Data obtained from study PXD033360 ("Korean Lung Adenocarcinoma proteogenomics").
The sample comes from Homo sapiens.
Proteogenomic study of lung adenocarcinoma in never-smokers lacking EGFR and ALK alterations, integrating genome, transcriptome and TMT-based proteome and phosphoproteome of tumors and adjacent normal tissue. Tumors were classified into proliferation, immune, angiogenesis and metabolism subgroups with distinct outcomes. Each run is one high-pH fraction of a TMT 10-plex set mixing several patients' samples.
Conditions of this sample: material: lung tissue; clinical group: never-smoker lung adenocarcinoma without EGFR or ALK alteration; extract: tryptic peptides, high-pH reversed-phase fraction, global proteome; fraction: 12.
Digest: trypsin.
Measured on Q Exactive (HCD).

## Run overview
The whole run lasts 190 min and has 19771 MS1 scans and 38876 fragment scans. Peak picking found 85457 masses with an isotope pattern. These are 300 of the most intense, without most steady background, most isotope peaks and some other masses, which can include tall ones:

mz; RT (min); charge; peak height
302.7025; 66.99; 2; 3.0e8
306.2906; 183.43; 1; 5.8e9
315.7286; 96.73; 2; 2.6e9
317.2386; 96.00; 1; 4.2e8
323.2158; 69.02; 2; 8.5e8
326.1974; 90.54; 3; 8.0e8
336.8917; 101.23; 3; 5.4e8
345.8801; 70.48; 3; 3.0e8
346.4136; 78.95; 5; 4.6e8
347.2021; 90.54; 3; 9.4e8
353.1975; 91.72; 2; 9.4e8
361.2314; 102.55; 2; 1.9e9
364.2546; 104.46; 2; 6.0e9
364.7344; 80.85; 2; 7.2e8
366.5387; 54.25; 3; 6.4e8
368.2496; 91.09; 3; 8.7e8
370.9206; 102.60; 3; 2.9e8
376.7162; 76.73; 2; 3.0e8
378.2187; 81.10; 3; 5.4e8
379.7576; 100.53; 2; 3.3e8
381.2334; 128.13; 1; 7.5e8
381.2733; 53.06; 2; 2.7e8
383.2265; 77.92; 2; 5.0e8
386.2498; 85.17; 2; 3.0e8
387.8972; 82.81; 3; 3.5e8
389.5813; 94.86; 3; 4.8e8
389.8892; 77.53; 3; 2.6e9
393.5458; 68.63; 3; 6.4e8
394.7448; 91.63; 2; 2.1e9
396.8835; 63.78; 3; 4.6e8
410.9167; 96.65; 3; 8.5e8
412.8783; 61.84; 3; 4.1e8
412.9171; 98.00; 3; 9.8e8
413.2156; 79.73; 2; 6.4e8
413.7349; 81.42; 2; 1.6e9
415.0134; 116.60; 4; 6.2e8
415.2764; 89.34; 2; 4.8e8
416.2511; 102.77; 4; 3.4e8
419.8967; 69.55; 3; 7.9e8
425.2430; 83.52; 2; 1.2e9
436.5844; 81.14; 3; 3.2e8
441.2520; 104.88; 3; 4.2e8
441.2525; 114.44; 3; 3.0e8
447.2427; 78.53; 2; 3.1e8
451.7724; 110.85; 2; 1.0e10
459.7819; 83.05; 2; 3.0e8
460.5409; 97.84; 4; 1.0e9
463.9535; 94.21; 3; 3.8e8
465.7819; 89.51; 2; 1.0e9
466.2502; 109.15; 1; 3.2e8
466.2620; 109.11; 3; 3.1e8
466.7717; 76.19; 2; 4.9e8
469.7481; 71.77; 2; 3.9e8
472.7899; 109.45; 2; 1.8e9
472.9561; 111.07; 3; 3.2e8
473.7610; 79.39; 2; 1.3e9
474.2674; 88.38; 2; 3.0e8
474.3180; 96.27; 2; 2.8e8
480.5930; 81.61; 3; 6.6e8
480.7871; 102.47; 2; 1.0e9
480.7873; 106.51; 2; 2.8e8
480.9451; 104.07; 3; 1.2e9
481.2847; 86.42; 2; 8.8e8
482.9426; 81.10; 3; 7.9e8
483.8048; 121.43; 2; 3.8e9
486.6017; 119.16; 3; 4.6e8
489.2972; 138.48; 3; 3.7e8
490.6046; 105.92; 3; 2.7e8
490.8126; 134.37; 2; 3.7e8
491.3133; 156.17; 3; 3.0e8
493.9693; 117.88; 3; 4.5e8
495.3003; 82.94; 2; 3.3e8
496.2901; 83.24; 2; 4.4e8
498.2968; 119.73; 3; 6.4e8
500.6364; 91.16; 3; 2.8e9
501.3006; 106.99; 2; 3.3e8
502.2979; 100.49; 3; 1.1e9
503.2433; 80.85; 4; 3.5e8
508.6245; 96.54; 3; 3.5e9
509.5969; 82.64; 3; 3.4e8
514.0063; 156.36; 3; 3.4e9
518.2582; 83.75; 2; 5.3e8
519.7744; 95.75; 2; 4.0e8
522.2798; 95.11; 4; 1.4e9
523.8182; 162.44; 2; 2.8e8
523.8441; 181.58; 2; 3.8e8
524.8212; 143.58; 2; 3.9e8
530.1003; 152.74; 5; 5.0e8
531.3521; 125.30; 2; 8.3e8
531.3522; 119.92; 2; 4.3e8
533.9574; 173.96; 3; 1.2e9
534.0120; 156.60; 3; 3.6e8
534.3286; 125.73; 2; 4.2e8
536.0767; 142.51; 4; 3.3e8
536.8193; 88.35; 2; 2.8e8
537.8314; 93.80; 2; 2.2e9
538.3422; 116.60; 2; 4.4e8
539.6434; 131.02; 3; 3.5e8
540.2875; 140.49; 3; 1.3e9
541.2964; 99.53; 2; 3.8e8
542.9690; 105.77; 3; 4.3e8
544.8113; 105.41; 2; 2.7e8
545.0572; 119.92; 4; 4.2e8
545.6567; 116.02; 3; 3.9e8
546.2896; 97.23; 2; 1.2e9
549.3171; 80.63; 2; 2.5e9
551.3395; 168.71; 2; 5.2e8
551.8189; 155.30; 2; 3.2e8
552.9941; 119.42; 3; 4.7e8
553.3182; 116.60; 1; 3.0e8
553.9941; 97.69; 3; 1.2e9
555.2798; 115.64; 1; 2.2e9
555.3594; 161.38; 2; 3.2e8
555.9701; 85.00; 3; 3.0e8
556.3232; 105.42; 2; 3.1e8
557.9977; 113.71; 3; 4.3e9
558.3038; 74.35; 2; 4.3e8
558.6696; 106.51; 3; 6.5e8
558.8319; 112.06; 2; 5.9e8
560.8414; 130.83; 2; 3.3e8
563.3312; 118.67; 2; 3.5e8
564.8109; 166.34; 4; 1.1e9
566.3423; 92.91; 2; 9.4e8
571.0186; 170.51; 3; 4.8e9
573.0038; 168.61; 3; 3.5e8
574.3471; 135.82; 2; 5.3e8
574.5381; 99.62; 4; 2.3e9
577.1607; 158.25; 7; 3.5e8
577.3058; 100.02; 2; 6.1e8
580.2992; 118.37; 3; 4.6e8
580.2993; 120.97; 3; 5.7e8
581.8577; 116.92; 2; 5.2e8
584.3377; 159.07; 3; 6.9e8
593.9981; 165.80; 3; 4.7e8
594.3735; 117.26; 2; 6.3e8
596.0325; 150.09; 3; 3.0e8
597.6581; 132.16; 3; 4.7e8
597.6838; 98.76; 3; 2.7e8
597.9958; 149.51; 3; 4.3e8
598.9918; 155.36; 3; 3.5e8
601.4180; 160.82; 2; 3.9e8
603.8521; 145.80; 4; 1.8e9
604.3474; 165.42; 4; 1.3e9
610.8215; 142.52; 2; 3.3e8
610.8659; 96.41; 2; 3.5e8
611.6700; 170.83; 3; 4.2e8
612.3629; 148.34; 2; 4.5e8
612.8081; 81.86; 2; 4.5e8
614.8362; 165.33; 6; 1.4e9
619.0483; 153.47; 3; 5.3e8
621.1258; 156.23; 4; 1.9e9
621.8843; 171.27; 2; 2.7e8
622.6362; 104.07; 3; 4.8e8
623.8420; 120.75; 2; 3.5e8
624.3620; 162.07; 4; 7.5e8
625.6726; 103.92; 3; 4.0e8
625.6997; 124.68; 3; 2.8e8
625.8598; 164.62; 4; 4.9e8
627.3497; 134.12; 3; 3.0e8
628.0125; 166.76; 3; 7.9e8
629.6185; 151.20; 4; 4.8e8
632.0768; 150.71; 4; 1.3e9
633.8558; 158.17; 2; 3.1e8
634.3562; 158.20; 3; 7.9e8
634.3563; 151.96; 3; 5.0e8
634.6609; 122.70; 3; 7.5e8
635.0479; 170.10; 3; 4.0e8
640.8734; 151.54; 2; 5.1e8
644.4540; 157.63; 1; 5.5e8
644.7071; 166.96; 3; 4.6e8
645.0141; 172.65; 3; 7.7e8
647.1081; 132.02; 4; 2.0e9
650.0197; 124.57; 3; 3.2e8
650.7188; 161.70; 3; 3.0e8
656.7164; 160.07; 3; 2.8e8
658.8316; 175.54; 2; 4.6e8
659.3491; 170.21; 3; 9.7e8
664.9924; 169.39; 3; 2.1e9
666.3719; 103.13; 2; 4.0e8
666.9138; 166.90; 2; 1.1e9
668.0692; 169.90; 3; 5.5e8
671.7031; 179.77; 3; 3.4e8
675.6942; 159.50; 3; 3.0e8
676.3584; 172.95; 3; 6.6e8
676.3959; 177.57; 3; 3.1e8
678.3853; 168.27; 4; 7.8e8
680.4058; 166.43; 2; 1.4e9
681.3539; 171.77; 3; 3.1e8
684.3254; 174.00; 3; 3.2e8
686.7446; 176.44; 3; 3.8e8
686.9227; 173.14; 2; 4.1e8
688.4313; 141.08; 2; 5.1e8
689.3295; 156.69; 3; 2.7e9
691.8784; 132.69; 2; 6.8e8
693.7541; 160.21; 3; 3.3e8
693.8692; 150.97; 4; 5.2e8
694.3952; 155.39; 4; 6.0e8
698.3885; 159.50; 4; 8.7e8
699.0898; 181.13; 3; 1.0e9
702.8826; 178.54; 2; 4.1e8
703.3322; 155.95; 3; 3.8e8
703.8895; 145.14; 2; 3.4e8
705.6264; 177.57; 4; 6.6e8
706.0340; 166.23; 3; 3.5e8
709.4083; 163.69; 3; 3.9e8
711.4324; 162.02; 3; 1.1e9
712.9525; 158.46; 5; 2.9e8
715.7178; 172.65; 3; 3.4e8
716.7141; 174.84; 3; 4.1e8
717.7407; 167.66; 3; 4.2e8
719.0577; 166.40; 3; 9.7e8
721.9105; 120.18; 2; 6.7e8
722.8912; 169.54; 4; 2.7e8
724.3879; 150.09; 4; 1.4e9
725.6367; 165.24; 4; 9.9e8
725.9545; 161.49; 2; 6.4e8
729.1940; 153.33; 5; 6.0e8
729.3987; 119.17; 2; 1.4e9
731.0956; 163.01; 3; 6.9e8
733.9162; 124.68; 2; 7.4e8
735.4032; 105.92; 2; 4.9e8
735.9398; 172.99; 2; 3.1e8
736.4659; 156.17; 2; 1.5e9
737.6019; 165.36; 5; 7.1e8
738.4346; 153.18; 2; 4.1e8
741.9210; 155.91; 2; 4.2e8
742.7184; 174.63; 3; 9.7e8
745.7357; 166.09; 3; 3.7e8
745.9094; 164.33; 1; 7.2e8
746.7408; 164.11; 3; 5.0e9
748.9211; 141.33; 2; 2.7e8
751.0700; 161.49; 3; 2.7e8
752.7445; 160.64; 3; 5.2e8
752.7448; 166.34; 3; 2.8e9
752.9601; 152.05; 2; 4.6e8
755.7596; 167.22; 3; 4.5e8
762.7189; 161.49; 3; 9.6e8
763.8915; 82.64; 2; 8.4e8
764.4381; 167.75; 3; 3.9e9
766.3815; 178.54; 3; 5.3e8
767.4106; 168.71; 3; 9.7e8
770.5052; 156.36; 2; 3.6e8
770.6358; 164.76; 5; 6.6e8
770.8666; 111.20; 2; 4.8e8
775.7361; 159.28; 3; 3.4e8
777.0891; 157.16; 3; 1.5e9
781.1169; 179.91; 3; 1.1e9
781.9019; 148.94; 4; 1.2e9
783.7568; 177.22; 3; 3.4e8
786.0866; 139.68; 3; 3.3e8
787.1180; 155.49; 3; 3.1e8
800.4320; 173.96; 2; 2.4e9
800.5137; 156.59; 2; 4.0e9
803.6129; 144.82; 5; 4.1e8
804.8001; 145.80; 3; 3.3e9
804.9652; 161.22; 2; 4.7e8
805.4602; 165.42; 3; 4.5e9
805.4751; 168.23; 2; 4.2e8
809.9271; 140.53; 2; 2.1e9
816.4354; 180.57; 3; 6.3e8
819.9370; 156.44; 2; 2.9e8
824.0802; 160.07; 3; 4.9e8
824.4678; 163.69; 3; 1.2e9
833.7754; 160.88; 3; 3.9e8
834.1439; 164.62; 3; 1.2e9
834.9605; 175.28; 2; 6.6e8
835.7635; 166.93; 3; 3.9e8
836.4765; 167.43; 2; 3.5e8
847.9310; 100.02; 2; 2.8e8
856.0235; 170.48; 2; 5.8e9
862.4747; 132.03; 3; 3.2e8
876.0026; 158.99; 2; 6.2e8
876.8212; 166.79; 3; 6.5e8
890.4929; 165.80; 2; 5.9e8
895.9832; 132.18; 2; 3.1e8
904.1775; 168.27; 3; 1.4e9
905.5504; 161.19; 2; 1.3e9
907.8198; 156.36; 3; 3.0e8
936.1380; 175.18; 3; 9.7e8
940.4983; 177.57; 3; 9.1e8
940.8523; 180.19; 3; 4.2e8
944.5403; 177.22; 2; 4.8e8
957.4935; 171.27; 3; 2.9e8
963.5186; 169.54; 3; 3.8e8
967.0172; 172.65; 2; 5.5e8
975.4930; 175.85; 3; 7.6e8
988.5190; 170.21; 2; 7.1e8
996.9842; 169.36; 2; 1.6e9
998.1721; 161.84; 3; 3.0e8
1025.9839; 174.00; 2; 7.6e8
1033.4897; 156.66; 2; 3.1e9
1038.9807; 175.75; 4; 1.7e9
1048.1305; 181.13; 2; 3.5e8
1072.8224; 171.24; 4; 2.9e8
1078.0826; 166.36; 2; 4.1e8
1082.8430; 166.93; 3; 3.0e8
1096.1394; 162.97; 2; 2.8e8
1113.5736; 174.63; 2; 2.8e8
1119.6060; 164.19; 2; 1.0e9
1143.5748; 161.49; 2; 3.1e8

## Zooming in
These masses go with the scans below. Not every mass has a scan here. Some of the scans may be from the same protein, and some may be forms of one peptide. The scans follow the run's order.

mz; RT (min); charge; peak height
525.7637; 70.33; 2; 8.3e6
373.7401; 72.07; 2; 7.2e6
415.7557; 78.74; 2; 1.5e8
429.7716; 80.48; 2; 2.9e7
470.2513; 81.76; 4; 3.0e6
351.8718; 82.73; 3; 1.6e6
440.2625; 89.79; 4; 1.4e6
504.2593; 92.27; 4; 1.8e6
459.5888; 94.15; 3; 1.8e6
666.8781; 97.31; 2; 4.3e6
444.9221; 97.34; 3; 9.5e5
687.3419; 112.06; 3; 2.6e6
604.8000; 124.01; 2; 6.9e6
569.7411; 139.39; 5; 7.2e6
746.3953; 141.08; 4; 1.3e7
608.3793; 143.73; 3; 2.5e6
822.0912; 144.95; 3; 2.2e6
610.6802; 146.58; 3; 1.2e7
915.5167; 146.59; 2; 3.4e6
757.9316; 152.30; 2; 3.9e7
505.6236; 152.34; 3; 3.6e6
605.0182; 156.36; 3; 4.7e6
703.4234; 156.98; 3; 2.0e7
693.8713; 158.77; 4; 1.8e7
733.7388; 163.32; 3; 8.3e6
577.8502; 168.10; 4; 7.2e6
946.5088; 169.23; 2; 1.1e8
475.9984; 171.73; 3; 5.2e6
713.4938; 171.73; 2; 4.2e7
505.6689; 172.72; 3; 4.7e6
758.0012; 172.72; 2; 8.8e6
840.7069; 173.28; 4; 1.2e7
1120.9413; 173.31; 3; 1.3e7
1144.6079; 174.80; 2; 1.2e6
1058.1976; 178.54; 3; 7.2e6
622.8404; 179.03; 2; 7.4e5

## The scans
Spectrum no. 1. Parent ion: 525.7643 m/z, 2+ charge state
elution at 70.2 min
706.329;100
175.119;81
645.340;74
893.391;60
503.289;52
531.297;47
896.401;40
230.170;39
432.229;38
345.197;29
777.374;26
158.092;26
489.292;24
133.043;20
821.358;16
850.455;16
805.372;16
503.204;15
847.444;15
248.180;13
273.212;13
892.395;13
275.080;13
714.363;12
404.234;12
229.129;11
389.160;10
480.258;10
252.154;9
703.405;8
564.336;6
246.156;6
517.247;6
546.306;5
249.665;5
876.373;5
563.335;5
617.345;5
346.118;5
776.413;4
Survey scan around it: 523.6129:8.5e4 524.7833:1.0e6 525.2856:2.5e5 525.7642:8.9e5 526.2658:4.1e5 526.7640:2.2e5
Assigned peaks:
y1 +R	175.119
y2 +A	246.156
y6	706.329
b1 +(+229.16)-D	345.197
b2 +S	432.229
b3 +V	531.297
b4 +N	645.340
b5 +C(+57.02)	805.372
y1-17	158.092
y2-17	229.129
y3-17	389.160
y4-17	503.204
a2	404.234
a4	617.345
a5	777.374
prec-17^2+	517.247
internal NC(+57.02)	275.080
internal NC(+57.02)A	346.118
Imm-C(cam)	133.043
whole tag	230.170
Shortlist:
1. (+229.16)-DSVNC(+57.02)AR (secure, 99%)
Protein: Ubiquitin carboxyl-terminal hydrolase 9X (USP9X, Q93008)

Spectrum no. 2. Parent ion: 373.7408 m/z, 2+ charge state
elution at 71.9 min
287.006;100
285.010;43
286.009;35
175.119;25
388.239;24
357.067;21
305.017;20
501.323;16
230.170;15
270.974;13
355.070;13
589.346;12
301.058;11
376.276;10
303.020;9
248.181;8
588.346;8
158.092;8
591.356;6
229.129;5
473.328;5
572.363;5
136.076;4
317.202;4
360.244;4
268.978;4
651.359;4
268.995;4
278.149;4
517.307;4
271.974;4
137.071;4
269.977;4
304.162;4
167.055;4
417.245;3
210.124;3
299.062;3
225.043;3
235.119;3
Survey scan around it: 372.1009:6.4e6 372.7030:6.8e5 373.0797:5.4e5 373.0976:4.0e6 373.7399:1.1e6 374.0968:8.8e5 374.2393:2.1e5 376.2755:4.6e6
Assigned peaks: no ion series assigned
Shortlist: unassigned

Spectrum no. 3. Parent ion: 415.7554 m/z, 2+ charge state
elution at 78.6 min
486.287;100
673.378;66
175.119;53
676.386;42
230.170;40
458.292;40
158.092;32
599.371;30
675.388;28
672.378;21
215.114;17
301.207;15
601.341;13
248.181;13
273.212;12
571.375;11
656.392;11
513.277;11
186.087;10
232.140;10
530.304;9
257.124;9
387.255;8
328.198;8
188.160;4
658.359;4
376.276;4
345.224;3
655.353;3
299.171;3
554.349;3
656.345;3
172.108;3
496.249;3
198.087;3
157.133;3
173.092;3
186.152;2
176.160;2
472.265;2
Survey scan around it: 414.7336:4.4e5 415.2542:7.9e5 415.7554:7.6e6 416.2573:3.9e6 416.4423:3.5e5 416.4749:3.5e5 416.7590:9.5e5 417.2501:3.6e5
Assigned peaks:
y1 +R	175.119
y2 +G	232.140
y3 +I	345.224
y6 +AGG	530.304
b1 +(+229.16)-A	301.207
b4 +AGG	486.287
b5 +I	599.371
b6 +G	656.392
y1-17	158.092
y2-17	215.114
y3-17	328.198
y6-17	513.277
a1	273.212
a4	458.292
a5	571.375
internal AGG	186.087
internal AGGI	299.171
whole tag	230.170
Shortlist:
1. (+229.16)-AAGGIGR (uncertain, 50%)
Protein: Isoform 5 of Immunoglobulin-like and fibronectin type III domain-containing protein 1 (IGFN1, Q86VF2-5), if the peptide is right

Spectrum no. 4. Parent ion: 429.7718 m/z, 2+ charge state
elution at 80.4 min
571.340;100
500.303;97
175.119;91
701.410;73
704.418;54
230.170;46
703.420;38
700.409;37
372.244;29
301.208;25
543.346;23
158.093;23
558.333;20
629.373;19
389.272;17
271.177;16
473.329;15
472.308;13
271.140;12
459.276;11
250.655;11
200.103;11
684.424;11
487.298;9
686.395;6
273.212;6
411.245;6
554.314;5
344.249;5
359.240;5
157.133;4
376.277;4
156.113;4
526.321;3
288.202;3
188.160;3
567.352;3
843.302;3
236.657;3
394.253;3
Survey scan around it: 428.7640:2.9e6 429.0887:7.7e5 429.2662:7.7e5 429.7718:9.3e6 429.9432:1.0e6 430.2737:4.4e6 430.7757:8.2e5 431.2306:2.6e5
Assigned peaks:
y1 +R	175.119
y2 +L	288.202
y3 +A	359.240
y5 +GA	487.298
y6 +A	558.333
b1 +(+229.16)-A	301.208
b2 +A	372.244
b4 +GA	500.303
b5 +A	571.340
b6 +L	684.424
y1-17	158.093
y2-17	271.177
a1	273.212
a2	344.249
a4	472.308
a5	543.346
internal AGA	200.103
internal AGAA	271.140
whole tag	230.170
Shortlist:
1. (+229.16)-AAGAALR (probable, 95%)
Protein: tRNA (guanosine(18)-2'-O)-methyltransferase TARBP1 (TARBP1, Q13395)

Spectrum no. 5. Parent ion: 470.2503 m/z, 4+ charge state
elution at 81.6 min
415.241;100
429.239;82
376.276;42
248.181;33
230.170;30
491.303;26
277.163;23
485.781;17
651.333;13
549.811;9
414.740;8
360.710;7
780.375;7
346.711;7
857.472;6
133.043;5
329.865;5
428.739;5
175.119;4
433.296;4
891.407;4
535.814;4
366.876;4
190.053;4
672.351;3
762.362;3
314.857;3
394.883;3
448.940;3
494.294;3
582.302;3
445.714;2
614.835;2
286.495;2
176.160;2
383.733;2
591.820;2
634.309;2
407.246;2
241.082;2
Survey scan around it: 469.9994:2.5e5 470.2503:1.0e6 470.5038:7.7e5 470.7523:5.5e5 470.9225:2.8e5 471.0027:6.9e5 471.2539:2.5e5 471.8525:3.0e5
Assigned peaks: no ion series assigned
Shortlist: no confident match

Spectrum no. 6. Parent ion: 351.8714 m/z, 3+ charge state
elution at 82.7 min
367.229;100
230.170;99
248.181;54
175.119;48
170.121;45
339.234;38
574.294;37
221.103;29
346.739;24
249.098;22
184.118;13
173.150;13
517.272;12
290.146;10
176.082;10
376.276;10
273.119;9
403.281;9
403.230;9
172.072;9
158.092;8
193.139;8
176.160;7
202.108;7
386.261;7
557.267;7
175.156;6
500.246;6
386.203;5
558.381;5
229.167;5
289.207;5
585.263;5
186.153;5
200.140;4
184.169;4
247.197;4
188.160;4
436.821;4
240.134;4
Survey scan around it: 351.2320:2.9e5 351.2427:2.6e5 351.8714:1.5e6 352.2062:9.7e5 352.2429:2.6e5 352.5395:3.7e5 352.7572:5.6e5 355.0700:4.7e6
Assigned peaks:
y1 +R	175.119
y2 +D	290.146
y3 +L	403.230
y4 +N	517.272
y5 +G	574.294
b1 +(+229.16)-H	367.229
b1^2+	184.118
y1-17	158.092
y2-17	273.119
y3-17	386.203
y4-17	500.246
y5-17	557.267
a1	339.234
internal GN	172.072
whole tag	230.170
Shortlist:
1. (+229.16)-HIGNLDR (secure, 99%)
Protein: Clathrin heavy chain 1 (CLTC, Q00610) (or a close relative)

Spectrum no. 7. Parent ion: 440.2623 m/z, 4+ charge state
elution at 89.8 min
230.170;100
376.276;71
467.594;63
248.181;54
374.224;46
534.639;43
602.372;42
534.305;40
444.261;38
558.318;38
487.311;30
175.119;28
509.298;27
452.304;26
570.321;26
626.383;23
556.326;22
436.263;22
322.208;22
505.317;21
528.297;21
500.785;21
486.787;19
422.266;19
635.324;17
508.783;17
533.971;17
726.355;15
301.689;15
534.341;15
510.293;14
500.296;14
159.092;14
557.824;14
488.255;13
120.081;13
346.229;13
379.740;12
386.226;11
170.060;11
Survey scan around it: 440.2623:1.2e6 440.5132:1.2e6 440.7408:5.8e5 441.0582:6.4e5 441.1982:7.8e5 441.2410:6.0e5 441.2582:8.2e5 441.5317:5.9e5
Assigned peaks:
y1 +K(+229.16)	376.276
y2 +E	505.317
y3 +P	602.372
y3^2+	301.689
y4^2+ +R	379.740
y5^2+ +E	444.261
y6^2+ +E	508.783
y7^2+ +V	558.318
b2 +(+229.16)-GS	374.224
b3 +L	487.311
b4^2+ +R	322.208
b6^2+ +VE	436.263
b7^2+ +E	500.785
b8^3+ +R	386.226
b4-17	626.383
b8-17^2+	570.321
a2	346.229
whole tag	230.170
Shortlist:
1. (+229.16)-GSLRVEERPEK(+229.16) (secure, 99%)
Protein: Leucine-rich repeat flightless-interacting protein 1 (LRRFIP1, Q32MZ4)

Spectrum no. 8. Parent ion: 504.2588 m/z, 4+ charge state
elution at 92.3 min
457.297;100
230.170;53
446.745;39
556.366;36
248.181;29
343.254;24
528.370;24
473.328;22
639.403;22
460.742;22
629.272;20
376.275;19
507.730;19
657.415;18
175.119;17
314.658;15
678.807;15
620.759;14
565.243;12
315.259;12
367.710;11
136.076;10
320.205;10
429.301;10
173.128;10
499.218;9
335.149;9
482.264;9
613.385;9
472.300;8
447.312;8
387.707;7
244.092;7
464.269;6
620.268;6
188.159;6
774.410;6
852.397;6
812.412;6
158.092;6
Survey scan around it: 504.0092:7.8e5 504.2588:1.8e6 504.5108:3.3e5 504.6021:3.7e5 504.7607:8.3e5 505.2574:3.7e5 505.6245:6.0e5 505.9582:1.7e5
Assigned peaks:
y1 +R	175.119
y2 +C(+57.02)	335.149
y4^2+ +HR	314.658
y7^2+ +QEE	507.730
y8^2+ +D	565.243
y9^2+ +Q	629.272
y10^2+ +V	678.807
b1 +(+229.16)-L	343.254
b2 +N	457.297
b3 +V	556.366
b4 +T	657.415
y1-17	158.092
y7-17^2+	499.218
y9-18^2+	620.268
y9-17^2+	620.759
b4-18	639.403
a1	315.259
a2	429.301
a3	528.370
internal QD	244.092
whole tag	230.170
Shortlist:
1. (+229.16)-LNVTVQDQEEHRC(+57.02)R picked at isotope +1 (secure, 99%)
Protein: Ethanolamine kinase 1 (ETNK1, Q9HBU6)

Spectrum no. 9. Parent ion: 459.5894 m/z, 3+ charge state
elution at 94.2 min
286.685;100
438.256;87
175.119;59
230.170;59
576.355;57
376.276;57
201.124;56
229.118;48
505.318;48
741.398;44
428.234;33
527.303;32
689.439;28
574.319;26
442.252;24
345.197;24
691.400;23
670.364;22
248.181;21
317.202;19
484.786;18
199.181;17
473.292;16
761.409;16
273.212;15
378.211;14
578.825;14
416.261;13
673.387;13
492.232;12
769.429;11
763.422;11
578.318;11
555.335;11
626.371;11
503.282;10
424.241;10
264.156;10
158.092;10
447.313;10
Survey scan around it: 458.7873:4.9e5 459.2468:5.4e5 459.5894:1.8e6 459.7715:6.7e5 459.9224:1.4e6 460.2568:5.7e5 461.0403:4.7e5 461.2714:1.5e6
Assigned peaks:
y1 +R	175.119
y4^2+ +IQR	286.685
b1 +(+229.16)-D	345.197
b2 +M(+15.99)	492.232
y1-17	158.092
y3-17	442.252
y4-17	555.335
y5-17	670.364
y6-17	769.429
b2-64	428.234
b3-64	527.303
b4-64	626.371
b5-64	741.398
a1	317.202
prec-64^3+	438.256
whole tag	230.170
Shortlist:
1. (+229.16)-DM(+15.99)VVDIQRR (secure, 99%)
Protein: Nuclear migration protein nudC (NUDC, Q9Y266)

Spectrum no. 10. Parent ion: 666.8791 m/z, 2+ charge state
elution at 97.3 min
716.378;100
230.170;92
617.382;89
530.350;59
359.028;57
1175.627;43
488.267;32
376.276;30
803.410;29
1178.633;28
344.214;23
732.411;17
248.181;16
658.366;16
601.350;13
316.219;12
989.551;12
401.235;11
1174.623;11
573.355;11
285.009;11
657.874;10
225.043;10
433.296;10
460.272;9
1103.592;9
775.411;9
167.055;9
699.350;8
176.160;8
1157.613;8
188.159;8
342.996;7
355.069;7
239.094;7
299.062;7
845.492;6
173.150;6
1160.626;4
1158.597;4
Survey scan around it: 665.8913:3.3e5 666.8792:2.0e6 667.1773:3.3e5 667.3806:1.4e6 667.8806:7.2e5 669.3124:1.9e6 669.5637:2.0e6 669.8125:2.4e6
Assigned peaks:
y1 +K(+229.16)	376.276
y2 +G	433.296
y3 +P	530.350
y4 +S	617.382
y5 +D	732.411
y6 +L	845.492
y8 +GS	989.551
b1 +(+229.16)-N	344.214
b2 +G	401.235
b3 +S	488.267
b4 +L	601.350
b5 +D	716.378
b6 +S	803.410
b5-17	699.350
a1	316.219
a3	460.272
a4	573.355
a6	775.411
prec-18^2+	657.874
prec-17^2+	658.366
whole tag	230.170
Shortlist:
1. (+229.16)-NGSLDSPGK(+229.16) (secure, 99%)
Protein: Nuclear migration protein nudC (NUDC, Q9Y266)

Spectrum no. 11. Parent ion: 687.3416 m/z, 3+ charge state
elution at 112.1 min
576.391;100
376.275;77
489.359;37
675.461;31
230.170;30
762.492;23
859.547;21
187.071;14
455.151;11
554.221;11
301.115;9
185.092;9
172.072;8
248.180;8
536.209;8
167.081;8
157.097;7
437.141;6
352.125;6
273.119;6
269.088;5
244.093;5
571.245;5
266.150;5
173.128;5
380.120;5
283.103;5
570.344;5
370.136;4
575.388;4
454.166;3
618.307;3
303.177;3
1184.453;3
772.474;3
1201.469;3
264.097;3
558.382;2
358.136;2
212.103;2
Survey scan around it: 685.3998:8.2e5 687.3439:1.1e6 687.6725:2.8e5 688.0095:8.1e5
Assigned peaks:
y1 +K(+229.16)	376.275
y2 +L	489.359
y3 +S	576.391
y4 +V	675.461
y5 +S	762.492
y6 +P	859.547
b3 +GGG	172.072
b4 +E	301.115
b5 +G	358.136
b7 +NV	571.245
b13	1201.469
y3-18	558.382
b4-18	283.103
b6-18	454.166
b6-17	455.151
b7-17	554.221
b13-17	1184.453
a4	273.119
internal PS-28	157.097
internal PS-18	167.081
internal PS	185.092
internal GE	187.071
internal NP	212.103
internal GGE	244.093
whole tag	230.170
Shortlist:
1. GGGEGNVDETGNNPSVSLK(+229.16) (secure, 99%)
Protein: Transcriptional regulator ATRX (ATRX, P46100)

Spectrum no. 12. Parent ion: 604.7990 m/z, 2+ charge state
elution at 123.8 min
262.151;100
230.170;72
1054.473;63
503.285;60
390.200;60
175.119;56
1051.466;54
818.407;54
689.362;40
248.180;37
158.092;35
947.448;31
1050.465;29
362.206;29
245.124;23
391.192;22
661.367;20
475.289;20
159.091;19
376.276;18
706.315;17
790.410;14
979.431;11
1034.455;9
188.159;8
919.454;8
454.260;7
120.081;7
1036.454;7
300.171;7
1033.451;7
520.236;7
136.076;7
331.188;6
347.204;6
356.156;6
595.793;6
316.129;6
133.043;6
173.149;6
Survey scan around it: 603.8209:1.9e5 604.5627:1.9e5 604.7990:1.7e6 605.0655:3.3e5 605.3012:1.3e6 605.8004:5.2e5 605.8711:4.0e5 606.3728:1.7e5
Assigned peaks:
y1 +R	175.119
y2 +S	262.151
y3 +E	391.192
y4 +E	520.236
y5 +W	706.315
b1 +(+229.16)-C(+57.02)	390.200
b2 +L	503.285
b3 +W	689.362
b4 +E	818.407
b5 +E	947.448
y1-17	158.092
y2-17	245.124
a1	362.206
a2	475.289
a3	661.367
a4	790.410
a5	919.454
prec-18^2+	595.793
internal LW	300.171
internal WE	316.129
Imm-C(cam)	133.043
Imm-W	159.091
whole tag	230.170
Shortlist:
1. (+229.16)-C(+57.02)LWEESR (secure, 99%)
Protein: Signal transducer and activator of transcription 3 (STAT3, P40763)

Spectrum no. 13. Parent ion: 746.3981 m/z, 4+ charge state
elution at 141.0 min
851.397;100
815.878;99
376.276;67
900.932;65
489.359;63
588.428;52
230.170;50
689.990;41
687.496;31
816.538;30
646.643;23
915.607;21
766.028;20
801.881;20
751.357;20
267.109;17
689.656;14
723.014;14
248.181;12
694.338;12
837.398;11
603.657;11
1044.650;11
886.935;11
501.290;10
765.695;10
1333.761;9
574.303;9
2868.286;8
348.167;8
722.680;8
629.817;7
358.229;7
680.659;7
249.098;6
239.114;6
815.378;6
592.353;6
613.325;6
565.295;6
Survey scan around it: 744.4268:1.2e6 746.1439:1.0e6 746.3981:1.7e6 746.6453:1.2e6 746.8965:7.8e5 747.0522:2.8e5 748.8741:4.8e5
Assigned peaks: no ion series assigned
Shortlist: unassigned

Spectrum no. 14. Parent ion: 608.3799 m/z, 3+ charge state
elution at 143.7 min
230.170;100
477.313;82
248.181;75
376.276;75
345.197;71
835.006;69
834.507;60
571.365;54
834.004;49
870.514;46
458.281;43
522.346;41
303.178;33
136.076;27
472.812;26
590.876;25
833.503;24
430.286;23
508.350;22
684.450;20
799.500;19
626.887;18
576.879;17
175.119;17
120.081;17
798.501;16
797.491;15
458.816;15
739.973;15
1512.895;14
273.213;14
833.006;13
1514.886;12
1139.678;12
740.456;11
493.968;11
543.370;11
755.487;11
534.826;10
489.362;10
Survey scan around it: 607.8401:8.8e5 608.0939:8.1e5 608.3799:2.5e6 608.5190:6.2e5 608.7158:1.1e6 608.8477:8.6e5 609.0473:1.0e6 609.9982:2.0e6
Assigned peaks:
y1 +K(+229.16)	376.276
y4^2+ +YGK(+229.16)	477.313
y5^2+ +D	534.826
y6 +A	1139.678
y7^2+ +L	626.887
y9^2+ +LI	739.973
b1 +(+229.16)-D	345.197
b2 +L	458.281
b3 +I	571.365
b4 +L	684.450
b5 +A	755.487
b6 +D	870.514
a2	430.286
a3	543.370
Imm-Y	136.076
whole tag	230.170
Shortlist:
1. (+229.16)-DLILADYGK(+229.16)K(+229.16) (secure, 99%)
Protein: Pre-mRNA-processing-splicing factor 8 (PRPF8, Q6P2Q9)

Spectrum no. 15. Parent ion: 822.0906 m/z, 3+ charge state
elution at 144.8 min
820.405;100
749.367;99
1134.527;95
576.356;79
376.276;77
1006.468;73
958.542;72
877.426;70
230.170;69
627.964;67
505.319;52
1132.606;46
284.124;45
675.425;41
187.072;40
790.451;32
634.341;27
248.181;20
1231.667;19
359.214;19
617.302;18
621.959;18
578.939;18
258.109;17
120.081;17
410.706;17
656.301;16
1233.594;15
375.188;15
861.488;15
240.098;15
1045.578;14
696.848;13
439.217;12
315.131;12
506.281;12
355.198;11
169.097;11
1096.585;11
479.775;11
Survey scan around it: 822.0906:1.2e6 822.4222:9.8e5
Assigned peaks:
y1 +K(+229.16)	376.276
y2 +E	505.319
y3 +A	576.356
y4 +V	675.425
y5 +D	790.451
y6 +A	861.488
y7 +P	958.542
y7^2+	479.775
y8 +S	1045.578
y9 +S	1132.606
y10 +V	1231.667
b1 +(+229.16)-E	359.214
b2 +F	506.281
b3 +Q	634.341
b4 +D	749.367
b5 +A	820.405
b6 +G	877.426
b7 +E	1006.468
b8 +Q	1134.527
b9 +V	1233.594
internal PA	169.097
internal DA	187.072
internal EQ-18	240.098
internal EQ	258.109
internal PAD	284.124
internal QDA	315.131
Imm-F	120.081
whole tag	230.170
Shortlist:
1. (+229.16)-EFQDAGEQVVSSPADVAEK(+229.16) (secure, 99%)
Protein: 3-hydroxyisobutyrate dehydrogenase, mitochondrial (HIBADH, P31937)

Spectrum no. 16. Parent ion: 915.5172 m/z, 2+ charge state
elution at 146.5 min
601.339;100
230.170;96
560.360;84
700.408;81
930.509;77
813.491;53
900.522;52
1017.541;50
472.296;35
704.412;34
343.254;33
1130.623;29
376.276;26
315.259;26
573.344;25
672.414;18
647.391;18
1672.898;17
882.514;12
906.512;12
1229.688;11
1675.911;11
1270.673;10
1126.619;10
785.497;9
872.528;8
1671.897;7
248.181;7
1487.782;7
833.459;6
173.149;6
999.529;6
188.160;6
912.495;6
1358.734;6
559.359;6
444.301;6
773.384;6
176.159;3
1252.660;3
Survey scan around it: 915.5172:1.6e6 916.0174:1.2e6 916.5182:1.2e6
Assigned peaks:
y1 +K(+229.16)	376.276
y3 +PS	560.360
y4 +S	647.391
y5 +G	704.412
y6 +E	833.459
y7 +P	930.509
y8 +S	1017.541
y9 +L	1130.623
y10 +V	1229.688
y11 +E	1358.734
y12 +E	1487.782
b1 +(+229.16)-I	343.254
b2 +E	472.296
b3 +E	601.339
b4 +V	700.408
b5 +L	813.491
b6 +S	900.522
b8 +PE	1126.619
b10 +GS	1270.673
y7-18	912.495
y8-18	999.529
b6-18	882.514
b10-18	1252.660
a1	315.259
a2	444.301
a3	573.344
a4	672.414
a5	785.497
a6	872.528
prec-18^2+	906.512
whole tag	230.170
Shortlist:
1. (+229.16)-IEEVLSPEGSPSK(+229.16) (secure, 99%)
Protein: Gamma-adducin (ADD3, Q9UEY8)

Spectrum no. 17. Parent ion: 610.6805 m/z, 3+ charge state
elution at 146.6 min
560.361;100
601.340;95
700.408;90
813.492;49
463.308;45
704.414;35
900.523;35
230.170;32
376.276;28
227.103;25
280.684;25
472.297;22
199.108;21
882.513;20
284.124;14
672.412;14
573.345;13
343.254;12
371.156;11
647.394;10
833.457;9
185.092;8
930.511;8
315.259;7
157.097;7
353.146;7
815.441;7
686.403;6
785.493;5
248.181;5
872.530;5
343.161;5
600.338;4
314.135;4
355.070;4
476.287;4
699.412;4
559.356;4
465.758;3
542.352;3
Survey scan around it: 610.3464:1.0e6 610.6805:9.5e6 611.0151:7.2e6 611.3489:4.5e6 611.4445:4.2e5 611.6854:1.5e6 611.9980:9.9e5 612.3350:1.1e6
Same neutral mass as scan 16, in a different charge state and at about the same time. Recurring here: that scan's b5, b6, y1, y3, y4, y5, y6 and y7.
Assigned peaks:
y1 +K(+229.16)	376.276
y2 +S	463.308
y3 +P	560.361
y3^2+	280.684
y4 +S	647.394
y5 +G	704.414
y6 +E	833.457
y7 +P	930.511
y7^2+	465.758
b1 +(+229.16)-I	343.254
b2 +E	472.297
b3 +E	601.340
b4 +V	700.408
b5 +L	813.492
b6 +S	900.523
y3-18	542.352
y5-18	686.403
y6-18	815.441
b6-18	882.513
a1	315.259
a3	573.345
a4	672.412
a5	785.493
a6	872.530
internal SP-28	157.097
internal SP	185.092
internal PE-28	199.108
internal PE	227.103
internal PEG	284.124
internal SPE	314.135
internal SPEG	371.156
whole tag	230.170
Shortlist:
1. (+229.16)-IEEVLSPEGSPSK(+229.16) (secure, 99%)
Protein: Gamma-adducin (ADD3, Q9UEY8)

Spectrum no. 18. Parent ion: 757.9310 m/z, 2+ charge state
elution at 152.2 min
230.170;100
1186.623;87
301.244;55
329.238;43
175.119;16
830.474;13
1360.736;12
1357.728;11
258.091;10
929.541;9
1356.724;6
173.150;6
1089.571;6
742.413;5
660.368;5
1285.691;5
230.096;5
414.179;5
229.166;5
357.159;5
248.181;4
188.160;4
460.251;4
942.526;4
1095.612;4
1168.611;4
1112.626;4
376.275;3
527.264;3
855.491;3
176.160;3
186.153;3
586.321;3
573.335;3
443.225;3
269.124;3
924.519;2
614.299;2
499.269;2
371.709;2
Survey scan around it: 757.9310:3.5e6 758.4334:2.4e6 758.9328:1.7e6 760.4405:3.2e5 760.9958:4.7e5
Assigned peaks:
y1 +R	175.119
y4 +GVE	460.251
y5 +I	573.335
y6 +S	660.368
y8 +GL	830.474
y9 +V	929.541
y10 +C(+57.02)	1089.571
y11 +P	1186.623
b1 +(+229.16)-V	329.238
b3 +PC(+57.02)	586.321
b5 +VG	742.413
b6 +L	855.491
b7 +S	942.526
b9 +IG	1112.626
y4-17	443.225
y11-18	1168.611
b7-18	924.519
a1	301.244
internal PC(+57.02)-28	230.096
internal PC(+57.02)	258.091
internal PC(+57.02)V	357.159
internal PC(+57.02)VG	414.179
internal PC(+57.02)VGL	527.264
internal PC(+57.02)VGLS	614.299
whole tag	230.170
Shortlist:
1. (+229.16)-VPC(+57.02)VGLSIGVER (secure, 99%)
Protein: Histidine--tRNA ligase, cytoplasmic (HARS1, P12081) (or a close relative)

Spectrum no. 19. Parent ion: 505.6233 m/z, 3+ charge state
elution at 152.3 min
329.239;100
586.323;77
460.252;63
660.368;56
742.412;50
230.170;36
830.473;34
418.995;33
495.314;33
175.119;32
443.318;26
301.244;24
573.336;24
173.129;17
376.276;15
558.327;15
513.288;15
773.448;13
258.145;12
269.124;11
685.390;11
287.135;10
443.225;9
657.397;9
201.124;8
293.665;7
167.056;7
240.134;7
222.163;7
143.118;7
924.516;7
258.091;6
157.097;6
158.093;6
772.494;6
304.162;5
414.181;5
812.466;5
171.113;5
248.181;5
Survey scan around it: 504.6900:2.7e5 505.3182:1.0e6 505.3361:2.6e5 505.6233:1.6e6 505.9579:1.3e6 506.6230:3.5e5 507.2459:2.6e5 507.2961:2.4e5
The same neutral mass as scan 18, in a different charge state and at about the same time. Recurring here: that scan's b1, b3, b5, y1, y4, y5, y6 and y8.
Assigned peaks:
y1 +R	175.119
y2 +E	304.162
y4 +GV	460.252
y5 +I	573.336
y6 +S	660.368
y7 +L	773.448
y8 +G	830.473
b1 +(+229.16)-V	329.239
b3 +PC(+57.02)	586.323
b4 +V	685.390
b5 +G	742.412
y1-17	158.093
y2-17	287.135
y4-17	443.225
y8-18	812.466
b7-18	924.516
a1	301.244
a3	558.327
a4	657.397
internal GL-28	143.118
internal VG	157.097
internal GL	171.113
internal LS-28	173.129
internal LS	201.124
internal GLS-18	240.134
internal PC(+57.02)	258.091
internal GLS	258.145
internal PC(+57.02)VG	414.181
whole tag	230.170
Shortlist:
1. (+229.16)-VPC(+57.02)VGLSIGVER (secure, 99%)
Protein: Histidine--tRNA ligase, cytoplasmic (HARS1, P12081) (or a close relative)

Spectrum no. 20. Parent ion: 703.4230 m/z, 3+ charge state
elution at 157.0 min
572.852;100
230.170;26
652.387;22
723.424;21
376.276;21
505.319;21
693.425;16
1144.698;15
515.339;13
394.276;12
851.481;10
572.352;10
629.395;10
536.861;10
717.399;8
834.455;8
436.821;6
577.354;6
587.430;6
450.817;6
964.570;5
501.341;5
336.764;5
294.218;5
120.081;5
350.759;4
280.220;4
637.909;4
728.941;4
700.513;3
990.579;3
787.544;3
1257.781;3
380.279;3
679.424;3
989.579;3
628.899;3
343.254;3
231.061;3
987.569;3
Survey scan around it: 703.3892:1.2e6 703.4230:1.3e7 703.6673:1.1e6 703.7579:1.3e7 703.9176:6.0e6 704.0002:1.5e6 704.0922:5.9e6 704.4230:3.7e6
Assigned peaks:
y1 +K(+229.16)	376.276
y2 +E	505.319
y3 +F	652.387
y4 +A	723.424
y5 +Q	851.481
y6 +I	964.570
b1 +(+229.16)-K(+229.16)	587.430
b1^2+	294.218
b2 +I	700.513
b2^2+	350.759
b3 +S	787.544
b3^2+	394.276
b4^2+ +L	450.817
b5^2+ +E	515.339
b6 +D	1144.698
b6^2+	572.852
b7 +I	1257.781
b7^2+	629.395
b8^2+ +Q	693.425
b9^2+ +A	728.941
y5-17	834.455
Imm-F	120.081
whole tag	230.170
Shortlist:
1. (+229.16)-K(+229.16)ISLEDIQAFEK(+229.16) (secure, 99%)
Protein: DnaJ homolog subfamily C member 9 (DNAJC9, Q8WXX5)

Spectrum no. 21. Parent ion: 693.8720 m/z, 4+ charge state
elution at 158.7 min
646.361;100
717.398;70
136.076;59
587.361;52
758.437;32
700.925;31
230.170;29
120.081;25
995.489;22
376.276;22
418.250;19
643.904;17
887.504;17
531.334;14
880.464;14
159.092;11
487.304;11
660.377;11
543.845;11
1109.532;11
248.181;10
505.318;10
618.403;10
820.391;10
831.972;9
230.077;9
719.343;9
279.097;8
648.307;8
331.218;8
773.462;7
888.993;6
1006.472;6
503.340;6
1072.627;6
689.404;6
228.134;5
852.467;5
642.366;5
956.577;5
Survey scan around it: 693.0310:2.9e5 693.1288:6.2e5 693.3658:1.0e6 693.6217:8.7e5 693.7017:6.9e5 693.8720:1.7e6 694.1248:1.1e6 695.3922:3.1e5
Assigned peaks:
y1 +K(+229.16)	376.276
y2 +E	505.318
y3 +L	618.403
y6^2+ +AQR	487.304
y7^2+ +L	543.845
y8^2+ +S	587.361
y9^2+ +I	643.904
y10^2+ +N	700.925
y11^2+ +D	758.437
y12^2+ +F	831.972
y13^2+ +N	888.993
b1 +(+229.16)-T	331.218
b2 +S	418.250
b3 +I	531.334
b4 +D	646.361
b5 +A	717.398
b6 +Y	880.464
b7 +D	995.489
b8 +N	1109.532
y6-17	956.577
a3	503.340
a5	689.404
a6	852.467
internal NI	228.134
internal DN	230.077
internal YD	279.097
Imm-F	120.081
Imm-Y	136.076
whole tag	230.170
Shortlist:
1. (+229.16)-TSIDAYDNFDNISLAQRLEK(+229.16) picked at isotope +1 (secure, 99%)
Protein: Clathrin heavy chain 1 (CLTC, Q00610)

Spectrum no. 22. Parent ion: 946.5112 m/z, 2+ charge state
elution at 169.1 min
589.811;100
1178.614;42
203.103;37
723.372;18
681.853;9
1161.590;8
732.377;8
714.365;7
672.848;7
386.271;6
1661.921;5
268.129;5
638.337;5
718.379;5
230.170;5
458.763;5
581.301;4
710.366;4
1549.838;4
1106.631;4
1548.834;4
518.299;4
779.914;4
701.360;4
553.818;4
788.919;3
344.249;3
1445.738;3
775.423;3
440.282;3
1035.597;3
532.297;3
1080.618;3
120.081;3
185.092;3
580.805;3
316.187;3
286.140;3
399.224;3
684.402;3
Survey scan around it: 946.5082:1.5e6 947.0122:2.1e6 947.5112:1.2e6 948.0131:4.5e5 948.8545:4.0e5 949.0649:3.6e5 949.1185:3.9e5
Assigned peaks: no ion series assigned
Shortlist: not identified

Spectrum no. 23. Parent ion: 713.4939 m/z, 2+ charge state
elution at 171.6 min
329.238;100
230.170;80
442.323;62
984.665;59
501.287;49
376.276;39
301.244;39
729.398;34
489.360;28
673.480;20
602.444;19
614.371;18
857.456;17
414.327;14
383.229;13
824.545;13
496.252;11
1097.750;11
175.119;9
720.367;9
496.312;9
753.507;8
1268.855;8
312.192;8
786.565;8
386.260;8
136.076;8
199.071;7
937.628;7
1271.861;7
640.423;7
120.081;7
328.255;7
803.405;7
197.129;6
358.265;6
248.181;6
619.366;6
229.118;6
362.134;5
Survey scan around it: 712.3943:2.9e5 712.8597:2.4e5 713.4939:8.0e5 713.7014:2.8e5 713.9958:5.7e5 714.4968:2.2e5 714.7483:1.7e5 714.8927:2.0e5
Assigned peaks:
y1 +K(+229.16)	376.276
y2 +L	489.360
y3 +L	602.444
y4 +A	673.480
y5 +L	786.565
y7 +PT	984.665
y8 +I	1097.750
b1 +(+229.16)-V	329.238
b2 +I	442.323
b4 +PT	640.423
b5 +L	753.507
b6 +A	824.545
b7 +L	937.628
y1-18	358.265
a1	301.244
a2	414.327
internal IPT	312.192
internal PTLA	383.229
internal PTLAL	496.312
whole tag	230.170
Shortlist:
1. (+229.16)-VIPTLALLK(+229.16) (secure, 99%)
Protein: Thioredoxin domain-containing protein 9 (TXNDC9, O14530)

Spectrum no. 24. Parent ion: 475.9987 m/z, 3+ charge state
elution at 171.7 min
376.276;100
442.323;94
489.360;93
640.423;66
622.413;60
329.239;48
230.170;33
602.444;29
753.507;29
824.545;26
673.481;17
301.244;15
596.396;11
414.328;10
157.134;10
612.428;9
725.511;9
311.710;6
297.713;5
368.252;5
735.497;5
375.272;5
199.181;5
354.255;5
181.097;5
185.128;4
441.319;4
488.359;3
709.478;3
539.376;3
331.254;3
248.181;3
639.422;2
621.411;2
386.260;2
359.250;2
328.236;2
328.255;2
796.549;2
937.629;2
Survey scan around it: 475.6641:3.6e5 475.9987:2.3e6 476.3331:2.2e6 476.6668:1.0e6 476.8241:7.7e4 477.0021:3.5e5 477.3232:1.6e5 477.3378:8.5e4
Same neutral mass as scan 23, at another charge and at about the same time. The peaks in common include that scan's b4, b5, b6, b7, y1, y2, y3 and y4.
Assigned peaks:
y1 +K(+229.16)	376.276
y2 +L	489.360
y3 +L	602.444
y4 +A	673.481
b1 +(+229.16)-V	329.239
b2 +I	442.323
b3 +P	539.376
b4 +T	640.423
b5 +L	753.507
b6 +A	824.545
b7 +L	937.629
y1-17	359.250
b4-18	622.413
b5-18	735.497
a1	301.244
a2	414.328
a4	612.428
a5	725.511
a6	796.549
internal LA-28	157.134
internal LA	185.128
whole tag	230.170
Shortlist:
1. (+229.16)-VIPTLALLK(+229.16) (secure, 99%)
Protein: Thioredoxin domain-containing protein 9 (TXNDC9, O14530)

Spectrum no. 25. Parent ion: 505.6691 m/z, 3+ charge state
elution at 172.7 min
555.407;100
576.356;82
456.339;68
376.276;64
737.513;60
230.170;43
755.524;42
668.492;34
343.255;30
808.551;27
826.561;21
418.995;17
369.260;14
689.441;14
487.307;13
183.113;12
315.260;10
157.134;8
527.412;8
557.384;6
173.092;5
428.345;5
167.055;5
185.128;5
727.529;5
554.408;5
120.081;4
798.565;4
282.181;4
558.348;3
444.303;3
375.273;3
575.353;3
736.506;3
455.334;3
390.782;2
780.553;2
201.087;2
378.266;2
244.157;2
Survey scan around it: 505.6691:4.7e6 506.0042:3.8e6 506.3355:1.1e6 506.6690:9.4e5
Assigned peaks:
y1 +K(+229.16)	376.276
y3 +AE	576.356
y4 +L	689.441
b1 +(+229.16)-L	343.255
b2 +L	456.339
b3 +V	555.407
b4 +L	668.492
b5 +S	755.524
b6 +A	826.561
y2-18	487.307
y2-18^2+	244.157
y3-18	558.348
b5-18	737.513
b6-18	808.551
a1	315.260
a2	428.345
a3	527.412
a5	727.529
a6	798.565
internal AL-28	157.134
internal AE-28	173.092
internal AL	185.128
internal AE	201.087
whole tag	230.170
Shortlist:
1. (+229.16)-LLVLSALAEK(+229.16) (secure, 99%)
Protein: tRNA (guanosine(18)-2'-O)-methyltransferase TARBP1 (TARBP1, Q13395)

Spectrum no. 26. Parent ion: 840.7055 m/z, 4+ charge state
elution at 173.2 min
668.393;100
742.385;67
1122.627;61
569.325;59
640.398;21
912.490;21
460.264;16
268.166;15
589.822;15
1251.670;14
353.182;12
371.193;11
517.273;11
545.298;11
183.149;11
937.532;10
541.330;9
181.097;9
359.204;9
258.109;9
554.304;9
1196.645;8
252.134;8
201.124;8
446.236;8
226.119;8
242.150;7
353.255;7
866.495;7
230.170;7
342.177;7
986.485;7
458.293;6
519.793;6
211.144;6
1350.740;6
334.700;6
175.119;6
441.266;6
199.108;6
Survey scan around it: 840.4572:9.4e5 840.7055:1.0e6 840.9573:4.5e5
Assigned peaks:
y1 +R	175.119
y3 +PS	359.204
y4 +S	446.236
y5 +A	517.273
y7 +PQ	742.385
y9 +GL	912.490
y11 +PL	1122.627
y12 +E	1251.670
y13 +V	1350.740
b3 +(+229.16)-GPG	441.266
b4 +Q	569.325
b5 +V	668.393
b7 +PT	866.495
b8 +A	937.532
b11 +TSA	1196.645
y3-17	342.177
a4	541.330
a5	640.398
internal PT-18	181.097
internal PL-28	183.149
internal PT	199.108
internal LS	201.124
internal PL	211.144
internal PQ	226.119
internal LQ	242.150
internal QE	258.109
internal PLG	268.166
internal ELQ-18	353.182
internal ELQ	371.193
whole tag	230.170
Shortlist:
1. (+229.16)-GPGQVPTATSALSLELQEVEPLGLPQASPSR picked at isotope +1 (probable, 95%)
Protein: Enhancer of mRNA-decapping protein 4 (EDC4, Q6P2E9)

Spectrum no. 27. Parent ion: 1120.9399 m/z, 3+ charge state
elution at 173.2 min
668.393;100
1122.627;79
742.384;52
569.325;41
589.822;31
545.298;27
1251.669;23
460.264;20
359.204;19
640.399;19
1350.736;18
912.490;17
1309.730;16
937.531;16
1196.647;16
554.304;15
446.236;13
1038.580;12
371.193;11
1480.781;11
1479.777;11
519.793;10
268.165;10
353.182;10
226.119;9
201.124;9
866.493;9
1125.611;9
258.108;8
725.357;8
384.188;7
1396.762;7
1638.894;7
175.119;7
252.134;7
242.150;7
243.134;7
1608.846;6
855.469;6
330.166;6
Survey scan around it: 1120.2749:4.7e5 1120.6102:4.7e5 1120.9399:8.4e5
Assigned peaks:
y1 +R	175.119
y3 +PS	359.204
y4 +S	446.236
y7 +PQA	742.384
y8 +L	855.469
y9 +G	912.490
y11 +PL	1122.627
y12 +E	1251.669
y13 +V	1350.736
y14 +E	1479.777
b4	569.325
b5 +V	668.393
b7 +PT	866.493
b8 +A	937.531
b9 +T	1038.580
b10 +S	1125.611
b11 +A	1196.647
b12 +L	1309.730
b13 +S	1396.762
b15 +LE	1638.894
y7-17	725.357
a5	640.399
internal LS	201.124
internal PQ	226.119
internal LQ	242.150
internal LE	243.134
internal QE	258.108
internal PLG	268.165
internal SLE	330.166
internal ELQ-18	353.182
internal ELQ	371.193
internal PQAS	384.188
y14 M+1	1480.781
Shortlist:
1. (+229.16)-GPGQVPTATSALSLELQEVEPLGLPQASPSR picked at isotope +2 (probable, 95%)
Protein: Enhancer of mRNA-decapping protein 4 (EDC4, Q6P2E9)

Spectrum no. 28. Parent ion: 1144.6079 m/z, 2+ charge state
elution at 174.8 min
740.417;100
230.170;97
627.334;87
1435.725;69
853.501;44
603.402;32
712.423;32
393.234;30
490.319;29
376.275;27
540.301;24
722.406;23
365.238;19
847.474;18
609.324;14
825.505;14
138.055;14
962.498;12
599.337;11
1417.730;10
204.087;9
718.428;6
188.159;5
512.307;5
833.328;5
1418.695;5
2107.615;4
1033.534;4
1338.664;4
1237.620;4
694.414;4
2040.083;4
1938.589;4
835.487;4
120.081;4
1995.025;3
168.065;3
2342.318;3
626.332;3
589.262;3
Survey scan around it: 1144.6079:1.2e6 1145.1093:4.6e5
Assigned peaks:
y1 +K(+229.16)	376.275
y2 +N	490.319
y3 +I	603.402
y4 +D	718.428
y5 +E	847.474
y6 +D	962.498
y7 +A	1033.534
y9 +GF	1237.620
y10 +T	1338.664
y11 +P	1435.725
b1 +(+229.16)-Y	393.234
b2 +F	540.301
b3 +S	627.334
b4 +L	740.417
b5 +I	853.501
y11-17	1418.695
b3-18	609.324
b4-18	722.406
b5-18	835.487
a1	365.238
a2	512.307
a3	599.337
a4	712.423
a5	825.505
internal PTGFAD	589.262
Imm-F	120.081
whole tag	230.170
Shortlist:
1. (+229.16)-YFSLIPTGFADEDINK(+229.16) (probable, 90%)
Protein: Ethanolamine kinase 1 (ETNK1, Q9HBU6)

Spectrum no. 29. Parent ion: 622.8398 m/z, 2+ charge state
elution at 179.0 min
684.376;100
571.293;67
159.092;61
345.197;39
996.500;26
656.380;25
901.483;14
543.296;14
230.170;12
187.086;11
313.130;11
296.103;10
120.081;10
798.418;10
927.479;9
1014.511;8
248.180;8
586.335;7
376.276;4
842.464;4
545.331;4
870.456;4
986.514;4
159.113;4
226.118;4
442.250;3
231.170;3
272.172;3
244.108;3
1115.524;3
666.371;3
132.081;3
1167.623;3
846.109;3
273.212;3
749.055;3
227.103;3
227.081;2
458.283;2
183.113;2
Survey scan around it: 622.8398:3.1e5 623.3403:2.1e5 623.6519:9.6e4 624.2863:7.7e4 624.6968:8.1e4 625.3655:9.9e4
Assigned peaks:
y2 +VL	231.170
b1 +(+229.16)-D	345.197
b2 +P	442.250
b3 +E	571.293
b4 +L	684.376
b5 +W	870.456
b6 +G	927.479
b7 +S	1014.511
y6-18	656.380
b4-18	666.371
b7-18	996.500
a3	543.296
a5	842.464
a7	986.514
internal PE	227.103
internal WG	244.108
Imm-W	159.092
whole tag	230.170
Shortlist:
1. (+229.16)-DPELWGSVL (secure, 99%)
Protein: Clathrin heavy chain 1 (CLTC, Q00610)

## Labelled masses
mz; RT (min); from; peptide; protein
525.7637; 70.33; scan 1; (+229.16)-DSVNC(+57.02)AR; USP9X
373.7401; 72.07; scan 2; unknown; -
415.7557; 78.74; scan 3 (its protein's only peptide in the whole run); (+229.16)-AAGGIGR (uncertain); IGFN1, if the peptide is right (rests on one peptide)
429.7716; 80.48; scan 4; (+229.16)-AAGAALR; TARBP1
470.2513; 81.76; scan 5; unknown; -
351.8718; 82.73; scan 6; (+229.16)-HIGNLDR; CLTC (or a close relative)
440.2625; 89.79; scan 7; (+229.16)-GSLRVEERPEK(+229.16); LRRFIP1
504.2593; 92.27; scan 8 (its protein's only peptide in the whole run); (+229.16)-LNVTVQDQEEHRC(+57.02)R picked at isotope +1; ETNK1 (rests on one peptide)
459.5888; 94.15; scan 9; (+229.16)-DM(+15.99)VVDIQRR; NUDC
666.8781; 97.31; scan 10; (+229.16)-NGSLDSPGK(+229.16); NUDC
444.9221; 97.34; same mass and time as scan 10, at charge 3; (+229.16)-NGSLDSPGK(+229.16); NUDC
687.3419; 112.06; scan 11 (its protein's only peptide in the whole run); GGGEGNVDETGNNPSVSLK(+229.16); ATRX (rests on one peptide)
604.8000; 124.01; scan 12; (+229.16)-C(+57.02)LWEESR; STAT3
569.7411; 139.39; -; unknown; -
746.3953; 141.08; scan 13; unknown; -
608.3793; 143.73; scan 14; (+229.16)-DLILADYGK(+229.16)K(+229.16); PRPF8
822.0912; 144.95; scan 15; (+229.16)-EFQDAGEQVVSSPADVAEK(+229.16); HIBADH
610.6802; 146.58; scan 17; (+229.16)-IEEVLSPEGSPSK(+229.16); ADD3
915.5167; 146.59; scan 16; (+229.16)-IEEVLSPEGSPSK(+229.16); ADD3
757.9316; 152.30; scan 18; (+229.16)-VPC(+57.02)VGLSIGVER; HARS1 (or a close relative)
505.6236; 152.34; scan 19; (+229.16)-VPC(+57.02)VGLSIGVER; HARS1 (or a close relative)
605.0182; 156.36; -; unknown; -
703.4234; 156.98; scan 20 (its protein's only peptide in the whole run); (+229.16)-K(+229.16)ISLEDIQAFEK(+229.16); DNAJC9 (rests on one peptide)
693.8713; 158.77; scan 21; (+229.16)-TSIDAYDNFDNISLAQRLEK(+229.16) picked at isotope +1; CLTC
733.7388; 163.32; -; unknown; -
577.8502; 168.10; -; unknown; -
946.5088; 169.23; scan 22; unknown; -
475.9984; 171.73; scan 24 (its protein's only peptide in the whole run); (+229.16)-VIPTLALLK(+229.16); TXNDC9 (rests on one peptide)
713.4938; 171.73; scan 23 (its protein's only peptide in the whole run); (+229.16)-VIPTLALLK(+229.16); TXNDC9 (rests on one peptide)
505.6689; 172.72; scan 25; (+229.16)-LLVLSALAEK(+229.16); TARBP1
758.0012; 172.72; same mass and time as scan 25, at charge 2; (+229.16)-LLVLSALAEK(+229.16); TARBP1
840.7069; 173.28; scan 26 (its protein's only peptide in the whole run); (+229.16)-GPGQVPTATSALSLELQEVEPLGLPQASPSR picked at isotope +1; EDC4 (rests on one peptide)
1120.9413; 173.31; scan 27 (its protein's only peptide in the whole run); (+229.16)-GPGQVPTATSALSLELQEVEPLGLPQASPSR picked at isotope +2; EDC4 (rests on one peptide)
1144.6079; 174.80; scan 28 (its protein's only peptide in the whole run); (+229.16)-YFSLIPTGFADEDINK(+229.16); ETNK1 (rests on one peptide)
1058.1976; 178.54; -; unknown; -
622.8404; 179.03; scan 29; (+229.16)-DPELWGSVL; CLTC

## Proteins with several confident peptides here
- Scans 4 and 25: 2 peptides of tRNA (guanosine(18)-2'-O)-methyltransferase TARBP1 (TARBP1, Q13395). These scans cover residues 99-105 and 230-239 of its 1621 residues.
- Scans 6, 21 and 29: 3 peptides of Clathrin heavy chain 1 (CLTC, Q00610). These scans cover residues 952-960, 1088-1094 and 1482-1501 of its 1675 residues. 1 of the peptides could also come from a close relative.
- Scans 8 and 28: 2 peptides of Ethanolamine kinase 1 (ETNK1, Q9HBU6). These scans cover residues 106-119 and 259-274 of its 452 residues.
- Scans 9 and 10: 2 peptides of Nuclear migration protein nudC (NUDC, Q9Y266). These scans cover residues 134-142 and 197-205 of its 331 residues.